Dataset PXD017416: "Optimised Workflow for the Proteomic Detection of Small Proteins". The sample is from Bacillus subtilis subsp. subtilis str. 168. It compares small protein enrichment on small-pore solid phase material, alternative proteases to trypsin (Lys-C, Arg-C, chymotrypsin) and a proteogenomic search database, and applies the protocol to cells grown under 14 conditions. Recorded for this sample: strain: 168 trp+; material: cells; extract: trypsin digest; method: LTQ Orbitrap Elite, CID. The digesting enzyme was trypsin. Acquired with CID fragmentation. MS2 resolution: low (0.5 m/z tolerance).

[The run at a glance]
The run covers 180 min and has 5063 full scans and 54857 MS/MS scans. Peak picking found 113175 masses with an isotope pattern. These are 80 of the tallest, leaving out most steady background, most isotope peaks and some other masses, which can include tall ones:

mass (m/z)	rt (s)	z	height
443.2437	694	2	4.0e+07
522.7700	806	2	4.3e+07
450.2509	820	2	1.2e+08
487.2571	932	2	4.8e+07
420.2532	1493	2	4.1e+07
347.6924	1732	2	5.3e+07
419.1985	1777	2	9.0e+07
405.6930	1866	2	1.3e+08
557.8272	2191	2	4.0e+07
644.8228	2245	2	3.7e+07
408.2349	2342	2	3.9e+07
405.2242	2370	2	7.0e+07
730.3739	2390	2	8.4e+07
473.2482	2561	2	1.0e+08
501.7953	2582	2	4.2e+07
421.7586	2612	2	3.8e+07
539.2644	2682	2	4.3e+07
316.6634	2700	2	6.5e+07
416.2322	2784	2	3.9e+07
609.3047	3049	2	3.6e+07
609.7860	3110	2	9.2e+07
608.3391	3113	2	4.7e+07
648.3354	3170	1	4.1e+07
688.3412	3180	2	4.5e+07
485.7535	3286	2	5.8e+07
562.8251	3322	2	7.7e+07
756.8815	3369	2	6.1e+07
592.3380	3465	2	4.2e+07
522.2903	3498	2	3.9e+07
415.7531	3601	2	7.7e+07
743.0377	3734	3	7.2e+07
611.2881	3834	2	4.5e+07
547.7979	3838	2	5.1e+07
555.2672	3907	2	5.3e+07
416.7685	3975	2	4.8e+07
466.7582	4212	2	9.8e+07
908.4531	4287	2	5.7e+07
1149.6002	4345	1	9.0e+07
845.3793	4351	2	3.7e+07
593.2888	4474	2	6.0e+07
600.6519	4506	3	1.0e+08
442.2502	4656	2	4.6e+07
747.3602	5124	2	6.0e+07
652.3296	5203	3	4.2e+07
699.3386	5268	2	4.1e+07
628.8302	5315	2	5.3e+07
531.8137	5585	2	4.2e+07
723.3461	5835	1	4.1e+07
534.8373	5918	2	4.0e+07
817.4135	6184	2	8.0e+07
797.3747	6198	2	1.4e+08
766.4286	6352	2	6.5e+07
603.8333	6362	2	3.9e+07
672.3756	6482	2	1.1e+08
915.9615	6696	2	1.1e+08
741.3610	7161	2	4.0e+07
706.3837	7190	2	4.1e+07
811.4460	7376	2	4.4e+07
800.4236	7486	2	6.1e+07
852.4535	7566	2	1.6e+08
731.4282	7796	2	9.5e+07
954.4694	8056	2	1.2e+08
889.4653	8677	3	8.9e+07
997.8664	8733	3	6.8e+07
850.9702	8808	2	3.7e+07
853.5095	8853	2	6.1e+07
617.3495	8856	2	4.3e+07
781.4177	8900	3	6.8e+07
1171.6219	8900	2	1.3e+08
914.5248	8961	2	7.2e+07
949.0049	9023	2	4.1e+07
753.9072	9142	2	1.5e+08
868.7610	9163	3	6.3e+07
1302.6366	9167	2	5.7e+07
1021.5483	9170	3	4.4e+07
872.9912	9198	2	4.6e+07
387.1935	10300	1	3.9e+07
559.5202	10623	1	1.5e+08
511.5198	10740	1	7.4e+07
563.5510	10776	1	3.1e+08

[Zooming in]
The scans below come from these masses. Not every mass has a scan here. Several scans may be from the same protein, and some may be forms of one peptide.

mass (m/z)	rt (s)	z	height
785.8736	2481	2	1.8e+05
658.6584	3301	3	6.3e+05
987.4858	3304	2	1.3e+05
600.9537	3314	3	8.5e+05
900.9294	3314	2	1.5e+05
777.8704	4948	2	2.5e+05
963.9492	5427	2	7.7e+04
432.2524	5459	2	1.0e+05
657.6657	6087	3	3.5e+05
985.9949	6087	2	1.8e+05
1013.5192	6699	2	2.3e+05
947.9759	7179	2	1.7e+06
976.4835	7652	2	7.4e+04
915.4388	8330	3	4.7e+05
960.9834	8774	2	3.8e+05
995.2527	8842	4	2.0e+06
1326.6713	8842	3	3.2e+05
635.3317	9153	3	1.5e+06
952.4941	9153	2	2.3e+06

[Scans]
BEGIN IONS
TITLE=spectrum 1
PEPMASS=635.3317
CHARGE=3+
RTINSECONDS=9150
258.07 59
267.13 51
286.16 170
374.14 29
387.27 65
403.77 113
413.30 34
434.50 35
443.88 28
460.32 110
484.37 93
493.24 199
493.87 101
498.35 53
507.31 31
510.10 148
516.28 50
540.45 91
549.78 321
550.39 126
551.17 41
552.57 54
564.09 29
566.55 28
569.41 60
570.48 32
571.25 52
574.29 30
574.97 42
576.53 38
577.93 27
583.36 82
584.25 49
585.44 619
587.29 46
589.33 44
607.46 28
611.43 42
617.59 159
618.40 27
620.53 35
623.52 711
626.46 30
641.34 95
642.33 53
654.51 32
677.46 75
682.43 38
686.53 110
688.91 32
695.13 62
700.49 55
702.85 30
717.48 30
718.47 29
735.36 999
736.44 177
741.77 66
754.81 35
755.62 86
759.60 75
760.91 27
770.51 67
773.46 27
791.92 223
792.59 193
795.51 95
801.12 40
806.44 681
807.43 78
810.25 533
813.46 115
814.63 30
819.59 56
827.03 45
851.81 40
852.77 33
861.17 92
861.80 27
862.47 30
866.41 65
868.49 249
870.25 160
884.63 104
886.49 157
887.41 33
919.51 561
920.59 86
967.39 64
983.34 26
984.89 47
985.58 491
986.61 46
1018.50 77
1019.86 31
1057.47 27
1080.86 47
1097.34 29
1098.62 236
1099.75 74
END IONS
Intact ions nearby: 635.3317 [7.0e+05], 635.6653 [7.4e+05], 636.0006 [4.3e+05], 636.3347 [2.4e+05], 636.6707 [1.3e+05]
Peptide call: DGITEAVSIVLAPHFSTF
Chance of being right: 99%
Source protein: Coproporphyrin III ferrochelatase (cpfC, P32396)
Ions assigned: 735.36 y6, 806.44 y7, 585.44 b12^2+, 919.51 y8, 810.25 y15^2+, 985.58 b10, 549.78 b11^2+, 868.49 b9-H2O, 1098.62 b11, 493.24 b10^2+, 736.44 y6 13C, 286.16 b3, 870.25 b17^2+, 886.49 b9, 510.10 y9^2+, 403.77 y7^2+, 460.32 y8^2+, 484.37 b10-H2O^2+, 861.17 b17-H2O^2+, 920.59 y8 13C, 807.43 y7 13C, 1018.50 y9, 1099.75 b11 13C, 387.27 b4, 267.13 y2, 516.28 b5, 587.29 b6, 986.61 b10 13C, 887.41 b9 13C, 773.46 b8

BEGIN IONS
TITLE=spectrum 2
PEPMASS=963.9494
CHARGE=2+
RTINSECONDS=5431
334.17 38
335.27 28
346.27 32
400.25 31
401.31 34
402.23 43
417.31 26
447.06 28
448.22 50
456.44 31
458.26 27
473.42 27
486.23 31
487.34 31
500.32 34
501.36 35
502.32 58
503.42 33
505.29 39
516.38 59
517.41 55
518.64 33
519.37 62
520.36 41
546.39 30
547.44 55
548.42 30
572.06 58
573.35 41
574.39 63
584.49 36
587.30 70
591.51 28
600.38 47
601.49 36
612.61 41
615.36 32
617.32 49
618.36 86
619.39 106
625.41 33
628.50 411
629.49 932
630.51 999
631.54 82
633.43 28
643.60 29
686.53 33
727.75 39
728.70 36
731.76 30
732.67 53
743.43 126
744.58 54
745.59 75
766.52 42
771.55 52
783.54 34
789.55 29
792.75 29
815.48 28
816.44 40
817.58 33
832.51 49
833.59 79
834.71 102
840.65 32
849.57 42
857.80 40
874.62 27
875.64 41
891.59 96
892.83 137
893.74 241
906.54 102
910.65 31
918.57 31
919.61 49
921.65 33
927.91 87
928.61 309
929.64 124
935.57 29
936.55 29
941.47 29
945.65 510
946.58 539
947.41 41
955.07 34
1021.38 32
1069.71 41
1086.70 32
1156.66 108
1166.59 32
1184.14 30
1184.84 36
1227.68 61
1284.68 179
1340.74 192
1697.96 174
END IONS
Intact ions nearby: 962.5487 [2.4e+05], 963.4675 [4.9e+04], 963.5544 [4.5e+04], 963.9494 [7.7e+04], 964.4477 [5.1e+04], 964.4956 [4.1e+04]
Peptide call: VVTDDIGASYYRPEMPN
Chance of being right: 90%
Source protein: Coproporphyrin III ferrochelatase (cpfC, P32396)
Ions assigned: 1340.74 b12, 1284.68 y11, 1697.96 b15, 743.43 y6, 1156.66 y9, 906.54 y7, 587.30 y5, 1227.68 y10, 502.32 a5, 744.58 y6 13C, 771.55 b8, 955.07 prec-H2O^2+, 625.41 b6-H2O, 615.36 a6, 1166.59 b11-H2O

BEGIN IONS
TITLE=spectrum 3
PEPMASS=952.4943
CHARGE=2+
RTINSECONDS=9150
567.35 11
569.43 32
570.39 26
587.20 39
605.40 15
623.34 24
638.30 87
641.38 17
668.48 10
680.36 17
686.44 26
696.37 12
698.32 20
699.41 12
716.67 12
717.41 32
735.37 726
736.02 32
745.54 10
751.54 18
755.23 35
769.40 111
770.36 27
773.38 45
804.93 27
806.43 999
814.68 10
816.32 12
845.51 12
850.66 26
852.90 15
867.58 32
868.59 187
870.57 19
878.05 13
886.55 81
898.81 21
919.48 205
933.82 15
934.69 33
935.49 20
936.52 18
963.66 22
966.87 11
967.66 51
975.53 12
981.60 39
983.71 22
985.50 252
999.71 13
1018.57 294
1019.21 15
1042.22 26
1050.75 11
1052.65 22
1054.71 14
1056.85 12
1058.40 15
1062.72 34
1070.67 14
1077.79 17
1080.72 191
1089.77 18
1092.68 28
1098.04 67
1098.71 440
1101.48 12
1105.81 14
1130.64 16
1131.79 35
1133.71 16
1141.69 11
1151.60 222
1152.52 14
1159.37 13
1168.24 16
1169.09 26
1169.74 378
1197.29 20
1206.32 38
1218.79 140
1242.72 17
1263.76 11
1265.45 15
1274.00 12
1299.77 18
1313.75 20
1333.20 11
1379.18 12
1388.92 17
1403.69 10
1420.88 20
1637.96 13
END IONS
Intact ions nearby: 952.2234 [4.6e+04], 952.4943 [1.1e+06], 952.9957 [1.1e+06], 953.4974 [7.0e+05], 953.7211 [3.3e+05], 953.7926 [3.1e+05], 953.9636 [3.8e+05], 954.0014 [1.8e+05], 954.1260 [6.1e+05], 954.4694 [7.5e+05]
The same neutral mass as scan 1, in a different charge state and at about the same time. The peaks in common include that scan's b8, b9, b10, b11, y6, y7, y8 and y9.
Peptide call: DGITEAVSIVLAPHFSTF
Chance of being right: 99%
Source protein: Coproporphyrin III ferrochelatase (cpfC, P32396)
Ions assigned: 806.43 y7, 735.37 y6, 1098.71 b11, 1169.74 b12, 1018.57 y9, 985.50 b10, 1151.60 b12-H2O, 919.48 y8, 1080.72 b11-H2O, 868.59 b9-H2O, 1218.79 y11, 638.30 y5, 886.55 b9, 967.66 b10-H2O, 773.38 b8, 587.20 b6, 755.23 b8-H2O, 1131.79 y10, 569.43 b6-H2O, 717.41 y6-H2O, 686.44 b7, 1152.52 b12-H2O 13C

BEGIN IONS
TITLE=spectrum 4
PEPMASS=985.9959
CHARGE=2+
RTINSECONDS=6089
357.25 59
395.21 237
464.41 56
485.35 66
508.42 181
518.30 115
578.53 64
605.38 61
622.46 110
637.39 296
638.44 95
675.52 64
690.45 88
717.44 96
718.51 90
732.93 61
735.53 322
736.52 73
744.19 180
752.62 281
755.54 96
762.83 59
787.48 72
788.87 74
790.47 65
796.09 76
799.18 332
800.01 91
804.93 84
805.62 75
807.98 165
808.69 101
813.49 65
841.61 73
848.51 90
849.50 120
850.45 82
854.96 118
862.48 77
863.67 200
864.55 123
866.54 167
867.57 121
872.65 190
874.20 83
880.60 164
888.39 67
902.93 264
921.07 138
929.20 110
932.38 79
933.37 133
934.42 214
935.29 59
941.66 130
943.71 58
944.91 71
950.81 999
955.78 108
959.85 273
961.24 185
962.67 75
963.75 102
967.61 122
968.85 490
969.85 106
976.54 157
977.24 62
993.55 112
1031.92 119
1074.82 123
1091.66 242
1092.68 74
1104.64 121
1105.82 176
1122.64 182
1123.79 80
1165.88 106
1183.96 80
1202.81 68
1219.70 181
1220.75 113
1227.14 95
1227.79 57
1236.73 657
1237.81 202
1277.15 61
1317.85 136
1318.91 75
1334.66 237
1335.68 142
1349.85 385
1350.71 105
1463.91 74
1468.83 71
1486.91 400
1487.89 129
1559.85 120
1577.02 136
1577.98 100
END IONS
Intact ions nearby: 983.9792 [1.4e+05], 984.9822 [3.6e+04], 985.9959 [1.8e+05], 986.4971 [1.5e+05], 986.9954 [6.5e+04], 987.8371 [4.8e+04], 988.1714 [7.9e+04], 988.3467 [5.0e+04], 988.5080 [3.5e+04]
Peptide call: NLEQHLNEIQDEITFK
Chance of being right: 99%
Source protein: Coproporphyrin III ferrochelatase (cpfC, P32396)
Ions assigned: 1236.73 y10, 1486.91 y12, 1349.85 y11, 799.18 y13-H2O^2+, 735.53 b6, 637.39 y5, 752.62 y6, 1091.66 b9, 1334.66 b11, 395.21 y3, 1237.81 y10 13C, 872.65 y14^2+, 1122.64 y9, 508.42 y4, 1219.70 b10, 744.19 y12^2+, 807.98 y13^2+, 880.60 y7, 1335.68 b11 13C, 1577.02 b13, 1487.89 y12 13C, 1104.64 y9-H2O, 1559.85 b13-NH3, 849.50 b7, 1220.75 b10 13C, 993.55 y8, 622.46 b5, 929.20 y15^2+, 1350.71 y11 13C, 1577.98 b13 13C, 717.44 b6-H2O, 638.44 y5 13C, 850.45 b7 13C, 1123.79 y9 13C, 862.48 y7-H2O, 1463.91 b12, 1092.68 b9 13C, 736.52 b6 13C, 1468.83 y12-H2O, 1202.81 b10-NH3, 485.35 b4, 675.52 y11^2+, 977.24 prec-H2O^2+, 605.38 b5-NH3, 357.25 b3

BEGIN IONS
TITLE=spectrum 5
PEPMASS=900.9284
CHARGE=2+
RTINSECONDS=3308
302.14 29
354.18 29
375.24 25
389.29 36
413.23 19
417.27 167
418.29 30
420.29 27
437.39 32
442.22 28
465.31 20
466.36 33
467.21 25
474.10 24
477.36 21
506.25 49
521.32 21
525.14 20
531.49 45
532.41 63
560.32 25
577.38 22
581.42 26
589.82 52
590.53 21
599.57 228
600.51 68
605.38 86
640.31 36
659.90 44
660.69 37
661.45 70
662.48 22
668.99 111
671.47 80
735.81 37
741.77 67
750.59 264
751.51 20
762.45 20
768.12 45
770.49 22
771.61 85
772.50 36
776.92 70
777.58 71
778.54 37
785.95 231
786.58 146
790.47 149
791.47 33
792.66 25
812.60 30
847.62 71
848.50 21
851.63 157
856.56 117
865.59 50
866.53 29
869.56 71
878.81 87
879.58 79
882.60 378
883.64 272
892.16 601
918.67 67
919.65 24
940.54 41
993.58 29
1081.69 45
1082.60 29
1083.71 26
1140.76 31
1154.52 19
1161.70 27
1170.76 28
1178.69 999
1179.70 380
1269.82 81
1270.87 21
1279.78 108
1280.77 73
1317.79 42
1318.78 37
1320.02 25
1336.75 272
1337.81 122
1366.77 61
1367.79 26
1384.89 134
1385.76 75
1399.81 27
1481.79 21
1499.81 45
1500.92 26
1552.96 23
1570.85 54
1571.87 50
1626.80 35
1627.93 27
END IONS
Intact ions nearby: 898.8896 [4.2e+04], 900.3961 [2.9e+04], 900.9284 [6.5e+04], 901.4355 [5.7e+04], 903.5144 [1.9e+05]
Peptide call: VMAYGTPYKEEDIER
Chance of being right: 99%
Source protein: Coproporphyrin III ferrochelatase (cpfC, P32396)
Ions assigned: 1178.69 y9, 892.16 prec-H2O^2+, 1179.70 y9 13C, 1336.75 y11, 750.59 y12^2+, 785.95 y13^2+, 417.27 y3, 851.63 y14^2+, 790.47 y6, 1384.89 b12, 1337.81 y11 13C, 668.99 y11^2+, 1279.78 y10, 605.38 b6-H2O, 1269.82 b11, 1385.76 b12 13C, 1280.77 y10 13C, 661.45 y5, 918.67 y7, 532.41 y4, 1366.77 b12-H2O, 1570.85 y13, 1571.87 y13 13C, 865.59 b8-H2O, 1081.69 y8, 1499.81 y12, 1626.80 b14, 791.47 y6 13C, 437.39 a4, 1140.76 b10, 418.29 y3 13C, 993.58 b9-H2O, 302.14 b3, 866.53 b8-H2O 13C, 1082.60 y8 13C, 1627.93 b14 13C, 1161.70 y9-NH3, 1500.92 y12 13C, 919.65 y7 13C, 1552.96 y13-H2O, 662.48 y5 13C, 1270.87 b11 13C, 1481.79 y12-H2O, 465.31 b4

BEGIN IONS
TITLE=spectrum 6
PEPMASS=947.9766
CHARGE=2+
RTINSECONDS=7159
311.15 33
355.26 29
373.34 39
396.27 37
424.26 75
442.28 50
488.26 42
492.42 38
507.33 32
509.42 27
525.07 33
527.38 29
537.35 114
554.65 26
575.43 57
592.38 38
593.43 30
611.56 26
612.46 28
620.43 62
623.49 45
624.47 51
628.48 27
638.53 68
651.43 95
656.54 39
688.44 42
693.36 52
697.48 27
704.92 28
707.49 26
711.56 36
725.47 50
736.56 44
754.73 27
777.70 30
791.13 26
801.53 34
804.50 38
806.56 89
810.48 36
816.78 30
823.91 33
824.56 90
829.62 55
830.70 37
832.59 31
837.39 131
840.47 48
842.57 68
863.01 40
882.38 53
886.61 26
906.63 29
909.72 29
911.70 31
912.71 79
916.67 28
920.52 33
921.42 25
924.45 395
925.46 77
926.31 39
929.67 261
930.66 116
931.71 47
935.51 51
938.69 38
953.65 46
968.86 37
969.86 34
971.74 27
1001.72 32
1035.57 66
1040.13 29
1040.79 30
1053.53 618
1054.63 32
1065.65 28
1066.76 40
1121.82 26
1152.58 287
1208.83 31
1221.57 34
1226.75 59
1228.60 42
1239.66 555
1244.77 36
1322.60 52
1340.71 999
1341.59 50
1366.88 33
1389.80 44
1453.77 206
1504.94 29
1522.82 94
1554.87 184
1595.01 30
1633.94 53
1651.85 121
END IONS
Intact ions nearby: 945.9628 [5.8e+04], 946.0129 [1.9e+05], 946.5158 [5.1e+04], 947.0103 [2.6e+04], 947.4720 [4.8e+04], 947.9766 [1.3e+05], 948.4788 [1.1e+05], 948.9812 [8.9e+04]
Peptide call: LGGLTITSVESWYDEPK
Chance of being right: 99%
Source protein: Coproporphyrin III ferrochelatase (cpfC, P32396)
Ions assigned: 1340.71 y11, 1053.53 y8, 1239.66 y10, 924.45 y7, 1152.58 y9, 1453.77 y12, 1554.87 y13, 837.39 y6, 1651.85 b15, 537.35 b6-H2O, 651.43 y5, 1522.82 b14, 824.56 b9-H2O, 925.46 y7 13C, 424.26 b5-H2O, 638.53 b7-H2O, 842.57 b9, 1035.57 y8-H2O, 1226.75 b12-H2O, 1633.94 b15-H2O, 1322.60 y11-H2O, 442.28 b5, 725.47 b8-H2O, 1341.59 y11 13C, 953.65 b10-H2O, 1389.80 b13-H2O, 488.26 y4, 863.01 y15^2+, 373.34 y3, 656.54 b7, 1244.77 b12, 1221.57 y10-H2O, 1054.63 y8 13C, 355.26 y3-H2O, 971.74 b10, 628.48 a7

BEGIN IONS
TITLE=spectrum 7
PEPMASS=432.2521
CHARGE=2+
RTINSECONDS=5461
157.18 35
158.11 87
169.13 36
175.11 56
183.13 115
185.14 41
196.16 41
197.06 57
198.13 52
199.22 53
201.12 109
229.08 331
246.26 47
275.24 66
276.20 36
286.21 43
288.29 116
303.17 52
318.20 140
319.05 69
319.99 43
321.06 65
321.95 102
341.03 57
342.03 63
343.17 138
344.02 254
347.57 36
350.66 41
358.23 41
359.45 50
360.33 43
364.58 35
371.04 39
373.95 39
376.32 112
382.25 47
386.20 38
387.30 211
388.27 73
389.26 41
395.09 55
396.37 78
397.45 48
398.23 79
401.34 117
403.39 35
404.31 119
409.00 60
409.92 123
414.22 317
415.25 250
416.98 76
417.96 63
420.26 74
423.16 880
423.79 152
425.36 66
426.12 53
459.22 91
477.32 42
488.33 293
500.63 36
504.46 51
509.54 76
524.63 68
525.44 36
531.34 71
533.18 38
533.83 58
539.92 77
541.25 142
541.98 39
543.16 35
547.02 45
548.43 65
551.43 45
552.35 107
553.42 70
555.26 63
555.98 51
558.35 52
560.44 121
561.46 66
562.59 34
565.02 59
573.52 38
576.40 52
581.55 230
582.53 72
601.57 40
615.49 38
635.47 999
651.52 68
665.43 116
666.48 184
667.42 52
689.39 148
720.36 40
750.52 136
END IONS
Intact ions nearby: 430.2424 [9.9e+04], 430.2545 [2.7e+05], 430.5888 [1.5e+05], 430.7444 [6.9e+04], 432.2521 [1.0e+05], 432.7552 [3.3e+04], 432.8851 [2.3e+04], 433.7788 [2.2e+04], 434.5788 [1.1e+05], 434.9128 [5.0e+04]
Peptide call: LDFTVLR
Chance of being right: 99%
Source protein: Lipoteichoic acid synthase-like YqgS (yqgS, P54496)
Ions assigned: 635.47 y5, 423.16 prec-H2O^2+, 229.08 b2, 488.33 y4, 387.30 y3, 689.39 b6, 318.20 y5^2+, 750.52 y6, 288.29 y2, 376.32 b3, 201.12 a2, 459.22 b4-H2O, 158.11 y1-NH3, 388.27 y3 13C, 175.11 y1, 558.35 b5-H2O, 576.40 b5, 477.32 b4, 358.23 b3-H2O, 157.18 y1-H2O

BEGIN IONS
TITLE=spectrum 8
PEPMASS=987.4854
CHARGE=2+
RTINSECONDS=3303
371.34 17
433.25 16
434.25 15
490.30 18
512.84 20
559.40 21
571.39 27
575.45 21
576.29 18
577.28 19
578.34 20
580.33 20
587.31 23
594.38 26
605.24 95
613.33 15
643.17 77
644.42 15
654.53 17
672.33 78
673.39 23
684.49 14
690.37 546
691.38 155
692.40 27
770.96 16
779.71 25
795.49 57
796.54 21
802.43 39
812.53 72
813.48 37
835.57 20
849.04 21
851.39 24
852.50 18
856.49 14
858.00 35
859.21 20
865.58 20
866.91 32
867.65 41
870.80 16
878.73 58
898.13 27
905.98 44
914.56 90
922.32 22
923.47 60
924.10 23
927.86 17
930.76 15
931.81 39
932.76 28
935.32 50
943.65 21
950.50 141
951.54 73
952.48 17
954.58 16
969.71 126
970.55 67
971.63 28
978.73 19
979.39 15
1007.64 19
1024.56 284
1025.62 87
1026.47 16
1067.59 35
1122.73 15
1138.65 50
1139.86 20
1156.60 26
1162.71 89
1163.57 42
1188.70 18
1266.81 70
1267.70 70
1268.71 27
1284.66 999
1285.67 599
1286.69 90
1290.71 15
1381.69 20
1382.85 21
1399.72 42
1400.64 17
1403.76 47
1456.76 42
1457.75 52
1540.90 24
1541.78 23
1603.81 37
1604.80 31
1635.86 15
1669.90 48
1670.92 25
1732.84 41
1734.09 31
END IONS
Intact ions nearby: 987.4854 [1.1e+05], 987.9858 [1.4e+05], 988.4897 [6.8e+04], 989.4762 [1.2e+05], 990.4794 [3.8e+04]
Peptide call: IKEFGDPYPDQLHESAK
Chance of being right: 99%
Source protein: Coproporphyrin III ferrochelatase (cpfC, P32396)
Ions assigned: 1284.66 y11, 1285.67 y11 13C, 690.37 b6, 1024.56 y9, 691.38 b6 13C, 950.50 b8, 914.56 b16^2+, 1162.71 b10, 1025.62 y9 13C, 672.33 b6-H2O, 951.54 b8 13C, 812.53 y7, 795.49 y7-NH3, 1669.90 b14, 1403.76 b12, 1163.57 b10 13C, 1456.76 y13, 1399.72 y12, 1732.84 y15, 802.43 y14^2+, 813.48 y7 13C, 1603.81 y14, 866.91 y15^2+, 1604.80 y14 13C, 571.39 y5, 594.38 y10^2+, 1670.92 b14 13C, 1540.90 b13, 1541.78 b13 13C, 575.45 b5, 796.54 y7-NH3 13C, 512.84 y9^2+, 1400.64 y12 13C

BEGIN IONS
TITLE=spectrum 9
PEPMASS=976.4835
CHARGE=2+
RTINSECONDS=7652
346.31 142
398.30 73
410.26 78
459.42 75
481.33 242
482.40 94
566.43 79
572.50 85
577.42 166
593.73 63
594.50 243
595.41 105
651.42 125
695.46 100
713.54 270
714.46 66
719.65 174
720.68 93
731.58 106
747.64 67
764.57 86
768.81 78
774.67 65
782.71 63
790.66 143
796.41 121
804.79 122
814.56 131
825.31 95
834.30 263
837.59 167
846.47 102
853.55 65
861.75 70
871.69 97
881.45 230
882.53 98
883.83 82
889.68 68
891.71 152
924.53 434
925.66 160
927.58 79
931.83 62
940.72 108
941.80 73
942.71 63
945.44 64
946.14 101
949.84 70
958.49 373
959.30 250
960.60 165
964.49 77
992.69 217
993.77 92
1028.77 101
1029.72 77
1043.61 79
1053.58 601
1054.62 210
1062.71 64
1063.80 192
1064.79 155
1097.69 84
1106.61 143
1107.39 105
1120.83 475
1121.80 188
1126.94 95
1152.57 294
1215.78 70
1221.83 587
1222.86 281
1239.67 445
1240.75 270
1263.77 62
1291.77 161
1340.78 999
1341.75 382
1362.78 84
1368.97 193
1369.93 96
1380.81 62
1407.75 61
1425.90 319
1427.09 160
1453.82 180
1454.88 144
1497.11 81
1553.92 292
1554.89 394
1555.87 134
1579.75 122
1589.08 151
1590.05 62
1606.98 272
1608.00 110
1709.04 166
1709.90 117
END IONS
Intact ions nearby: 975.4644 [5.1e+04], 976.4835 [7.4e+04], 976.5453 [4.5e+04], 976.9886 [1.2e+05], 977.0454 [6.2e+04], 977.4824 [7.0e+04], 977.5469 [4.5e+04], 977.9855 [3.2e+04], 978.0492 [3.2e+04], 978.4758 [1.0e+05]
Peptide call: (cam)-LGGLTITSVESWYDEPK
Chance of being right: 45%
Source protein: Coproporphyrin III ferrochelatase (cpfC, P32396), if the peptide is right
Ions assigned: 1340.78 y11, 1053.58 y8, 1239.67 y10, 924.53 y7, 1554.89 y13, 1341.75 y11 13C, 1152.57 y9, 713.54 b7, 1240.75 y10 13C, 594.50 b6-H2O, 481.33 b5-H2O, 1054.62 y8 13C, 1453.82 y12, 837.59 y6, 1709.04 b15, 925.66 y7 13C, 891.71 y16^2+, 1454.88 y12 13C, 1555.87 y13 13C, 651.42 y5, 1579.75 b14, 1709.90 b15 13C, 595.41 b6-H2O 13C, 1028.77 b10, 695.46 b7-H2O, 482.40 b5-H2O 13C, 1097.69 b11-H2O, 1029.72 b10 13C, 398.30 b4, 714.46 b7 13C

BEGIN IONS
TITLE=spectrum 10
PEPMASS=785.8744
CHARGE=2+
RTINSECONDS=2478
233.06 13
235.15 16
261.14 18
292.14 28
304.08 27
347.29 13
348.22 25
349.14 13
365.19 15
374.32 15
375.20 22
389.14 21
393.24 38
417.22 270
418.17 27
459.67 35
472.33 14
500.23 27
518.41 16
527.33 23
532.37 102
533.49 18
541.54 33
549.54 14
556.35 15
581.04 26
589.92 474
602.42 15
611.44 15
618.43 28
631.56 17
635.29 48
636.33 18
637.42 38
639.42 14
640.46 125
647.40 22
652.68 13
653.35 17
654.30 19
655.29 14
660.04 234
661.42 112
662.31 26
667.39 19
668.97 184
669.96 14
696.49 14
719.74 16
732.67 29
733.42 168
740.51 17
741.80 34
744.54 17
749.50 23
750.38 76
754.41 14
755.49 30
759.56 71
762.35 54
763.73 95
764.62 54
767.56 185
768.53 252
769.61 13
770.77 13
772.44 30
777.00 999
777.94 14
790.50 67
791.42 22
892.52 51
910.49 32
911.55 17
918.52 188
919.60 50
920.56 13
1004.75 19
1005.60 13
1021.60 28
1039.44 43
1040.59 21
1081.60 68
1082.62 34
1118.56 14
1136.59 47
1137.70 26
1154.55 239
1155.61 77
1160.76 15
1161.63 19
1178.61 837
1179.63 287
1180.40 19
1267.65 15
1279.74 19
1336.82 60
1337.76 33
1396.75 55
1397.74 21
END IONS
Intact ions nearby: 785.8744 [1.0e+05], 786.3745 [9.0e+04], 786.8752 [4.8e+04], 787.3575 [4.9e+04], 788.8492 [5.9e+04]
Relative to scan 5, this peptide measures about 230.11 Da lighter. Recurring here: scan 5's y4, y5, y6, y7, y8, y9, y11 and y11^2+. Shifted by that mass: scan 5's b10 to 910.49 (b8 here), b11 to 1039.44 (b9 here), b12 to 1154.55 (b10 here), b14 to 1396.75 (b12 here).
Peptide call: AYGTPYKEEDIER
Chance of being right: 99%
Source protein: Coproporphyrin III ferrochelatase (cpfC, P32396)
Ions assigned: 777.00 prec-H2O^2+, 1178.61 y9, 589.92 y9^2+, 1179.63 y9 13C, 417.22 y3, 1154.55 b10, 660.04 y11-H2O^2+, 918.52 y7, 668.97 y11^2+, 640.46 y10^2+, 661.42 y5, 532.37 y4, 1155.61 b10 13C, 1081.60 y8, 790.50 y6, 1336.82 y11, 1396.75 b12, 892.52 b8-H2O, 919.60 y7 13C, 635.29 b6-H2O, 1136.59 b10-H2O, 1039.44 b9, 393.24 b4, 1082.62 y8 13C, 541.54 y8^2+, 1337.76 y11 13C, 910.49 b8, 772.44 y6-H2O, 1021.60 b9-H2O, 292.14 b3, 418.17 y3 13C, 662.31 y5 13C, 791.42 y6 13C, 375.20 b4-H2O, 1040.59 b9 13C, 1397.74 b12 13C, 636.33 b6-H2O 13C, 533.49 y4 13C, 911.55 b8 13C

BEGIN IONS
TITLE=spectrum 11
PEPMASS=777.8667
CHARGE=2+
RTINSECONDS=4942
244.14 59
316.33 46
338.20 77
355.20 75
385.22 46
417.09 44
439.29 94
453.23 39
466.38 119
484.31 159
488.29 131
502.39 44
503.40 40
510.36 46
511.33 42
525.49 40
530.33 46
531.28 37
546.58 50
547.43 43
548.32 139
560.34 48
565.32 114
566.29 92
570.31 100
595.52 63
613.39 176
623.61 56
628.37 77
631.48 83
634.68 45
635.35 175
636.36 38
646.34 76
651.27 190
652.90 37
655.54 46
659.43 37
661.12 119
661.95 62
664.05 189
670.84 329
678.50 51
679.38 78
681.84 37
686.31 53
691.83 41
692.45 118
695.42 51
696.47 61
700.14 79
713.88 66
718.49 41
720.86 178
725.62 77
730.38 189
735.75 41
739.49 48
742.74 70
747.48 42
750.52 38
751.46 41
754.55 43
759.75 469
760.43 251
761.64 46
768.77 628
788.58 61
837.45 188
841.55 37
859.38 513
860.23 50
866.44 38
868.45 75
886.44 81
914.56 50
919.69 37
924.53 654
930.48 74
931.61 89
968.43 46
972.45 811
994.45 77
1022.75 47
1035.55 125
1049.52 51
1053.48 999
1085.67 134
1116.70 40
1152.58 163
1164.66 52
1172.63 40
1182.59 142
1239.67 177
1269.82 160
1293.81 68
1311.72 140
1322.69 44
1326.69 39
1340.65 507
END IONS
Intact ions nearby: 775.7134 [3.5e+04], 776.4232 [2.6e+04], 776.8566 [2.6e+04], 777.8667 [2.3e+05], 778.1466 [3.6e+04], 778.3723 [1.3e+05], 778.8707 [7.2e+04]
Relative to scan 6, the neutral mass is about 340.22 Da lighter. The peaks in common include scan 6's y4, y5, y6, y7, y8, y9, y10 and y11. Moved by the same mass: that scan's b7 to 316.33 (b3 here), b9 to 502.39 (b5 here), b10 to 631.48 (b6 here), b14 to 1182.59 (b10 here), b15 to 1311.72 (b11 here).
Peptide call: TITSVESWYDEPK
Chance of being right: 99%
Source protein: Coproporphyrin III ferrochelatase (cpfC, P32396)
Ions assigned: 1053.48 y8, 924.53 y7, 768.77 prec-H2O^2+, 1340.65 y11, 670.84 y11^2+, 651.27 y5, 837.45 y6, 1239.67 y10, 613.39 b6-H2O, 1152.58 y9, 484.31 b5-H2O, 1182.59 b10, 1311.72 b11, 488.29 y4, 1035.55 y8-H2O, 631.48 b6, 886.44 b8-H2O, 244.14 y2, 1164.66 b10-H2O, 1049.52 b9-H2O, 316.33 b3, 385.22 b4-H2O, 502.39 b5, 1322.69 y11-H2O, 718.49 b7

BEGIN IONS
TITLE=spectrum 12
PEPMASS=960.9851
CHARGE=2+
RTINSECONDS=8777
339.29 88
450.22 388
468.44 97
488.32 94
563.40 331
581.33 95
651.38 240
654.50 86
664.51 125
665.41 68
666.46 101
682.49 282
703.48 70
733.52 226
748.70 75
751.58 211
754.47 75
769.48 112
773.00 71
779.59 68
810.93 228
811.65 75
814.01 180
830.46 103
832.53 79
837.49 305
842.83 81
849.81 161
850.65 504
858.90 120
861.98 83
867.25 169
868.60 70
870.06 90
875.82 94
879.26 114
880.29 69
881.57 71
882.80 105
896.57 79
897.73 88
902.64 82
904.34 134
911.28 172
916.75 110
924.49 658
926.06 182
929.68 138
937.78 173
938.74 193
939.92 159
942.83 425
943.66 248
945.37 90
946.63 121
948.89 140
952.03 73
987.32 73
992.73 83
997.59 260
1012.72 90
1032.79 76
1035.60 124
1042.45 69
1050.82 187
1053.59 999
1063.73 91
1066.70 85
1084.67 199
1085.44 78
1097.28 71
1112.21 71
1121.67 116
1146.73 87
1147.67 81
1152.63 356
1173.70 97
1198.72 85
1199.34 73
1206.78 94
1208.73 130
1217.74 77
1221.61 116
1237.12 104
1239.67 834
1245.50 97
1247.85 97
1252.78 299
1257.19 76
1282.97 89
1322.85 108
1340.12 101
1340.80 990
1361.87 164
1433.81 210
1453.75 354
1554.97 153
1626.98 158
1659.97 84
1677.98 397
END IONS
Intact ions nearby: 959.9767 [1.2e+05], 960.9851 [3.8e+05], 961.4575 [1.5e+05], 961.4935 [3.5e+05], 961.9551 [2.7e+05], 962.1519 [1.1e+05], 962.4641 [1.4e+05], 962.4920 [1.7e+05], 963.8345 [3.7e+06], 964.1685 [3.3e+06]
Peptide call: no peptide assigned

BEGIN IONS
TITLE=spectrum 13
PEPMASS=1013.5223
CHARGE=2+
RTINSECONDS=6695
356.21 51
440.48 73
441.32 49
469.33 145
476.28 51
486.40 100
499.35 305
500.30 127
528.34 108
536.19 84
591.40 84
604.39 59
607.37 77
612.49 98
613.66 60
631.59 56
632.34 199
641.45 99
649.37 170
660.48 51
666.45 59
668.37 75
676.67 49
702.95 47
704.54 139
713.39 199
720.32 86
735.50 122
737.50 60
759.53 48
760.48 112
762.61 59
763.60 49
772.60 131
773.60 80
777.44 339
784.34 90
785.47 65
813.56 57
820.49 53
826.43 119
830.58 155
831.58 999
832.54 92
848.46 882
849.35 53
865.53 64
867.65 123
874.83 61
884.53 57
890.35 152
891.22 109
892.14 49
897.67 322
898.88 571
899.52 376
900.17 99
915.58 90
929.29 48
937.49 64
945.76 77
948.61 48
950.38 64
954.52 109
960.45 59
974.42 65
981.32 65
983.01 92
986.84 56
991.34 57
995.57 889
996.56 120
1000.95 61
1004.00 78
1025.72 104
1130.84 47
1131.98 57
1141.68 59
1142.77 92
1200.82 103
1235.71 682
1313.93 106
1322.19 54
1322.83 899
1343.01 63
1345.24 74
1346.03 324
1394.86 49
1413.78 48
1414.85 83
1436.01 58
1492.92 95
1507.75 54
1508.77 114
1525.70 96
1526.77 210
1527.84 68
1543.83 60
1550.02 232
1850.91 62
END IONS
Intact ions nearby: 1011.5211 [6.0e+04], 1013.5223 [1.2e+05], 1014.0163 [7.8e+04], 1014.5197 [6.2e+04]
Peptide call: YEAIGGISPLAQITEQQAH
Chance of being right: 90%
Source protein: Coproporphyrin III ferrochelatase (cpfC, P32396)
Ions assigned: 1322.83 y12, 1235.71 y11, 1550.02 y15, 1526.77 b15-NH3, 713.39 y6, 704.54 b7, 867.65 y17^2+, 826.43 y7, 954.52 y8, 1313.93 b13, 1025.72 y9, 1200.82 b12, 612.49 y5, 1492.92 y14, 591.40 b6, 1414.85 b14, 1527.84 b15-NH3 13C, 937.49 y8-NH3, 1543.83 b15, 1436.01 y13

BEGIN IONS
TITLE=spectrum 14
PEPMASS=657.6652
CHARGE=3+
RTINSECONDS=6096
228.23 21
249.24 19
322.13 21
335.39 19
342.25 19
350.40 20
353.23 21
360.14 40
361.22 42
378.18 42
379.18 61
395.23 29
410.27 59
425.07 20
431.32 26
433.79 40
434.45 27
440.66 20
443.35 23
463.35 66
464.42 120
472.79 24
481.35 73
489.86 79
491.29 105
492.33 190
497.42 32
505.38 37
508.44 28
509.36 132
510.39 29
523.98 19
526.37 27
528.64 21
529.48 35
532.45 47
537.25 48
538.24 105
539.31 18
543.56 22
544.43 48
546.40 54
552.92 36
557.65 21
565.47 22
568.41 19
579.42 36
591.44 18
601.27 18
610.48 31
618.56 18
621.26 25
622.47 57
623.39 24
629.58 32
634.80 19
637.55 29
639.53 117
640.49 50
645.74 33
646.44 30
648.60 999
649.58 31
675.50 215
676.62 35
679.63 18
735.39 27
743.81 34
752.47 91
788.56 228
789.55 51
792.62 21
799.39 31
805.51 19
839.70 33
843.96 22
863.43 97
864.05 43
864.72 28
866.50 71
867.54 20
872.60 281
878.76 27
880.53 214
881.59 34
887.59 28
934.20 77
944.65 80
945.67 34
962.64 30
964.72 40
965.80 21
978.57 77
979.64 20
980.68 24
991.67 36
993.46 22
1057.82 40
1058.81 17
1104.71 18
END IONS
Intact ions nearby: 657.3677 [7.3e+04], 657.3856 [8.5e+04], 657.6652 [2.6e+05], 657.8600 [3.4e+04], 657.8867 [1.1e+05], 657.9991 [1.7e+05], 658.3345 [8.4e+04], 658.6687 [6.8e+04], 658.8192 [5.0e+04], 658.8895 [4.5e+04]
Same neutral mass as scan 4, at another charge and at about the same time. Recurring here: scan 4's b5, y3, y4, y5, y6, y7, y11^2+ and y14^2+.
Peptide call: NLEQHLNEIQDEITFK
Chance of being right: 99%
Source protein: Coproporphyrin III ferrochelatase (cpfC, P32396)
Ions assigned: 872.60 y14^2+, 675.50 y11^2+, 880.53 y7, 491.29 y4-NH3, 863.43 y7-NH3 or y14-H2O^2+, 752.47 y6, 978.57 b8, 622.47 b5, 881.59 y7 13C, 395.23 y3, 637.55 y5, 508.44 y4, 623.39 b5 13C, 228.23 b2, 979.64 b8 13C

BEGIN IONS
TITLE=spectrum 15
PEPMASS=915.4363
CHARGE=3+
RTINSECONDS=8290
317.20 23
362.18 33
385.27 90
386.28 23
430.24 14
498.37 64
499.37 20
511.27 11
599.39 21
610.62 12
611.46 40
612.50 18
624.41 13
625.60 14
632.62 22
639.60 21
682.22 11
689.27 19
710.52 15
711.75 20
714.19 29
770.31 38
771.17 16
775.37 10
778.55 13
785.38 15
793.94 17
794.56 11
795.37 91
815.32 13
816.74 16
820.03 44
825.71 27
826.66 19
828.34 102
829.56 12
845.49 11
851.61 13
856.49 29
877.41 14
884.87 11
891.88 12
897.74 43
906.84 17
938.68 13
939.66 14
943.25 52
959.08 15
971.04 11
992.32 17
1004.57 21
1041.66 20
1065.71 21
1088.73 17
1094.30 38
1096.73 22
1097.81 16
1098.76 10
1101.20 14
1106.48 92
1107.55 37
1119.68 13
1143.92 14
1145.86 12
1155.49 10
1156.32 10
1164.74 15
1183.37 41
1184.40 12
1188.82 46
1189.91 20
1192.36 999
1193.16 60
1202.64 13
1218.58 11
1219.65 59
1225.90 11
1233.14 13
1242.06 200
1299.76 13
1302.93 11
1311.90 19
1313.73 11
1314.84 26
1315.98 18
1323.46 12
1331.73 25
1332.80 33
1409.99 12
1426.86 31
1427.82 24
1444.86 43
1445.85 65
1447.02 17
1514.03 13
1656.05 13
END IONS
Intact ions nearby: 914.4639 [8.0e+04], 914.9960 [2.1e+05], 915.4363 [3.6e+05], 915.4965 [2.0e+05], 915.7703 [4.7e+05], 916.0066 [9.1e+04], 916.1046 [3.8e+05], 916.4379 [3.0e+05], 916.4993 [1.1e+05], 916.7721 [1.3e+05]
Peptide call: VYVPVGFVADHLEVLYDNDYEC(cam)K
Chance of being right: 99%
Source protein: Coproporphyrin III ferrochelatase (cpfC, P32396)
Ions assigned: 1192.36 y20^2+, 1242.06 y21^2+, 828.34 y6, 1106.48 y8, 795.37 y20^3+, 943.25 y7, 820.03 b15^2+, 1094.30 y18^2+, 1107.55 y8 13C, 362.18 b3, 1426.86 b13, 1427.82 b13 13C, 599.39 y4, 1065.71 y17^2+

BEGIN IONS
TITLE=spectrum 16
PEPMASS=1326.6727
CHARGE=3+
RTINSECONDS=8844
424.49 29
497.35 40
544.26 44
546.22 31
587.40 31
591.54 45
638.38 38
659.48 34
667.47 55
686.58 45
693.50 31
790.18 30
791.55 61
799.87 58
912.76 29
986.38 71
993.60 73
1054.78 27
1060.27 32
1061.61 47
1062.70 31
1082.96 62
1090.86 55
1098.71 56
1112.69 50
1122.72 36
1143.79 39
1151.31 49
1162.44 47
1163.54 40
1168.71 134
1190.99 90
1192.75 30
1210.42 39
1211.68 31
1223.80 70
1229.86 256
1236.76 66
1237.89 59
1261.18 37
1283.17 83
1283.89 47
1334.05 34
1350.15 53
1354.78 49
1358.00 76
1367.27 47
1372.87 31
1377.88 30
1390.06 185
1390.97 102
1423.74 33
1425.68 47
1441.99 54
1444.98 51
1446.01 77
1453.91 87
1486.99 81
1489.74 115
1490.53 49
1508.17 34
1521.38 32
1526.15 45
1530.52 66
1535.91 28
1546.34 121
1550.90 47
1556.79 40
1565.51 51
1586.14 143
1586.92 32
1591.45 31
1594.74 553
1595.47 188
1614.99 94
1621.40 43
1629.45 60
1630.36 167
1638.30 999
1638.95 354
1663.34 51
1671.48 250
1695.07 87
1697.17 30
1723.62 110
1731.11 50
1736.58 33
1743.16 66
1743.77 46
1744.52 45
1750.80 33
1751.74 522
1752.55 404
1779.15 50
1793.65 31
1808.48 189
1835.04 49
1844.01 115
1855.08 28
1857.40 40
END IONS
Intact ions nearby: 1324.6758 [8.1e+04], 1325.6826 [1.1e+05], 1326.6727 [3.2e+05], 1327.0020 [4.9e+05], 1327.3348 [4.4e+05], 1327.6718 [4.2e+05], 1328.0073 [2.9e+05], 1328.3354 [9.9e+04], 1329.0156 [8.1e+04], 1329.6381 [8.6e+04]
Compared with scan 4, this peptide measures about 2007.02 Da heavier. Shared peaks include scan 4's y9, y10 and y12.
Peptide call: YEAIGGISPLAQITEQQAHNLEQHLNEIQDEITFK
Chance of being right: 99%
Source protein: Coproporphyrin III ferrochelatase (cpfC, P32396)
Ions assigned: 1638.30 y28^2+, 1594.74 y27^2+, 1751.74 y31^2+, 1671.48 b30^2+, 1390.06 y23^2+, 1489.74 y25^2+, 1614.99 y13, 1453.91 y24^2+, 1486.99 y12, 1236.76 y10, 791.55 b8, 1237.89 y10 13C, 1061.61 b20^2+, 686.58 b7-H2O, 591.54 b6, 1122.72 y9

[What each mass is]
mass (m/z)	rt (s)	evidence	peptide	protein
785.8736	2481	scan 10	AYGTPYKEEDIER	cpfC
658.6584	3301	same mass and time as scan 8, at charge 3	IKEFGDPYPDQLHESAK	cpfC
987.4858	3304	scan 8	IKEFGDPYPDQLHESAK	cpfC
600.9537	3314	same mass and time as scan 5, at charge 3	VMAYGTPYKEEDIER	cpfC
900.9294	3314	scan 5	VMAYGTPYKEEDIER	cpfC
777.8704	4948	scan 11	TITSVESWYDEPK	cpfC
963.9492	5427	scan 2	VVTDDIGASYYRPEMPN	cpfC
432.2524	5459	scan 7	LDFTVLR	yqgS
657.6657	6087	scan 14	NLEQHLNEIQDEITFK	cpfC
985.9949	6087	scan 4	NLEQHLNEIQDEITFK	cpfC
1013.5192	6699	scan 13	YEAIGGISPLAQITEQQAH	cpfC
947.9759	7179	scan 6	LGGLTITSVESWYDEPK	cpfC
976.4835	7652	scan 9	(cam)-LGGLTITSVESWYDEPK (only a guess)	cpfC, if the peptide is right
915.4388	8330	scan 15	VYVPVGFVADHLEVLYDNDYEC(cam)K	cpfC
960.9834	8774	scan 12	not assigned	-
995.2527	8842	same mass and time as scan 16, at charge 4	YEAIGGISPLAQITEQQAHNLEQHLNEIQDEITFK	cpfC
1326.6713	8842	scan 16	YEAIGGISPLAQITEQQAHNLEQHLNEIQDEITFK	cpfC
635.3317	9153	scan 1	DGITEAVSIVLAPHFSTF	cpfC
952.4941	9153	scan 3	DGITEAVSIVLAPHFSTF	cpfC

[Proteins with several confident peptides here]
- Scans 1, 2, 3, 4, 5, 6, 8, 10, 11, 13, 14, 15 and 16: 11 peptides of Coproporphyrin III ferrochelatase (cpfC, P32396). These scans cover residues 10-24, 47-81, 103-120, 136-152, 189-205 and 252-291 of its 310 residues. Scan 9 may belong here too.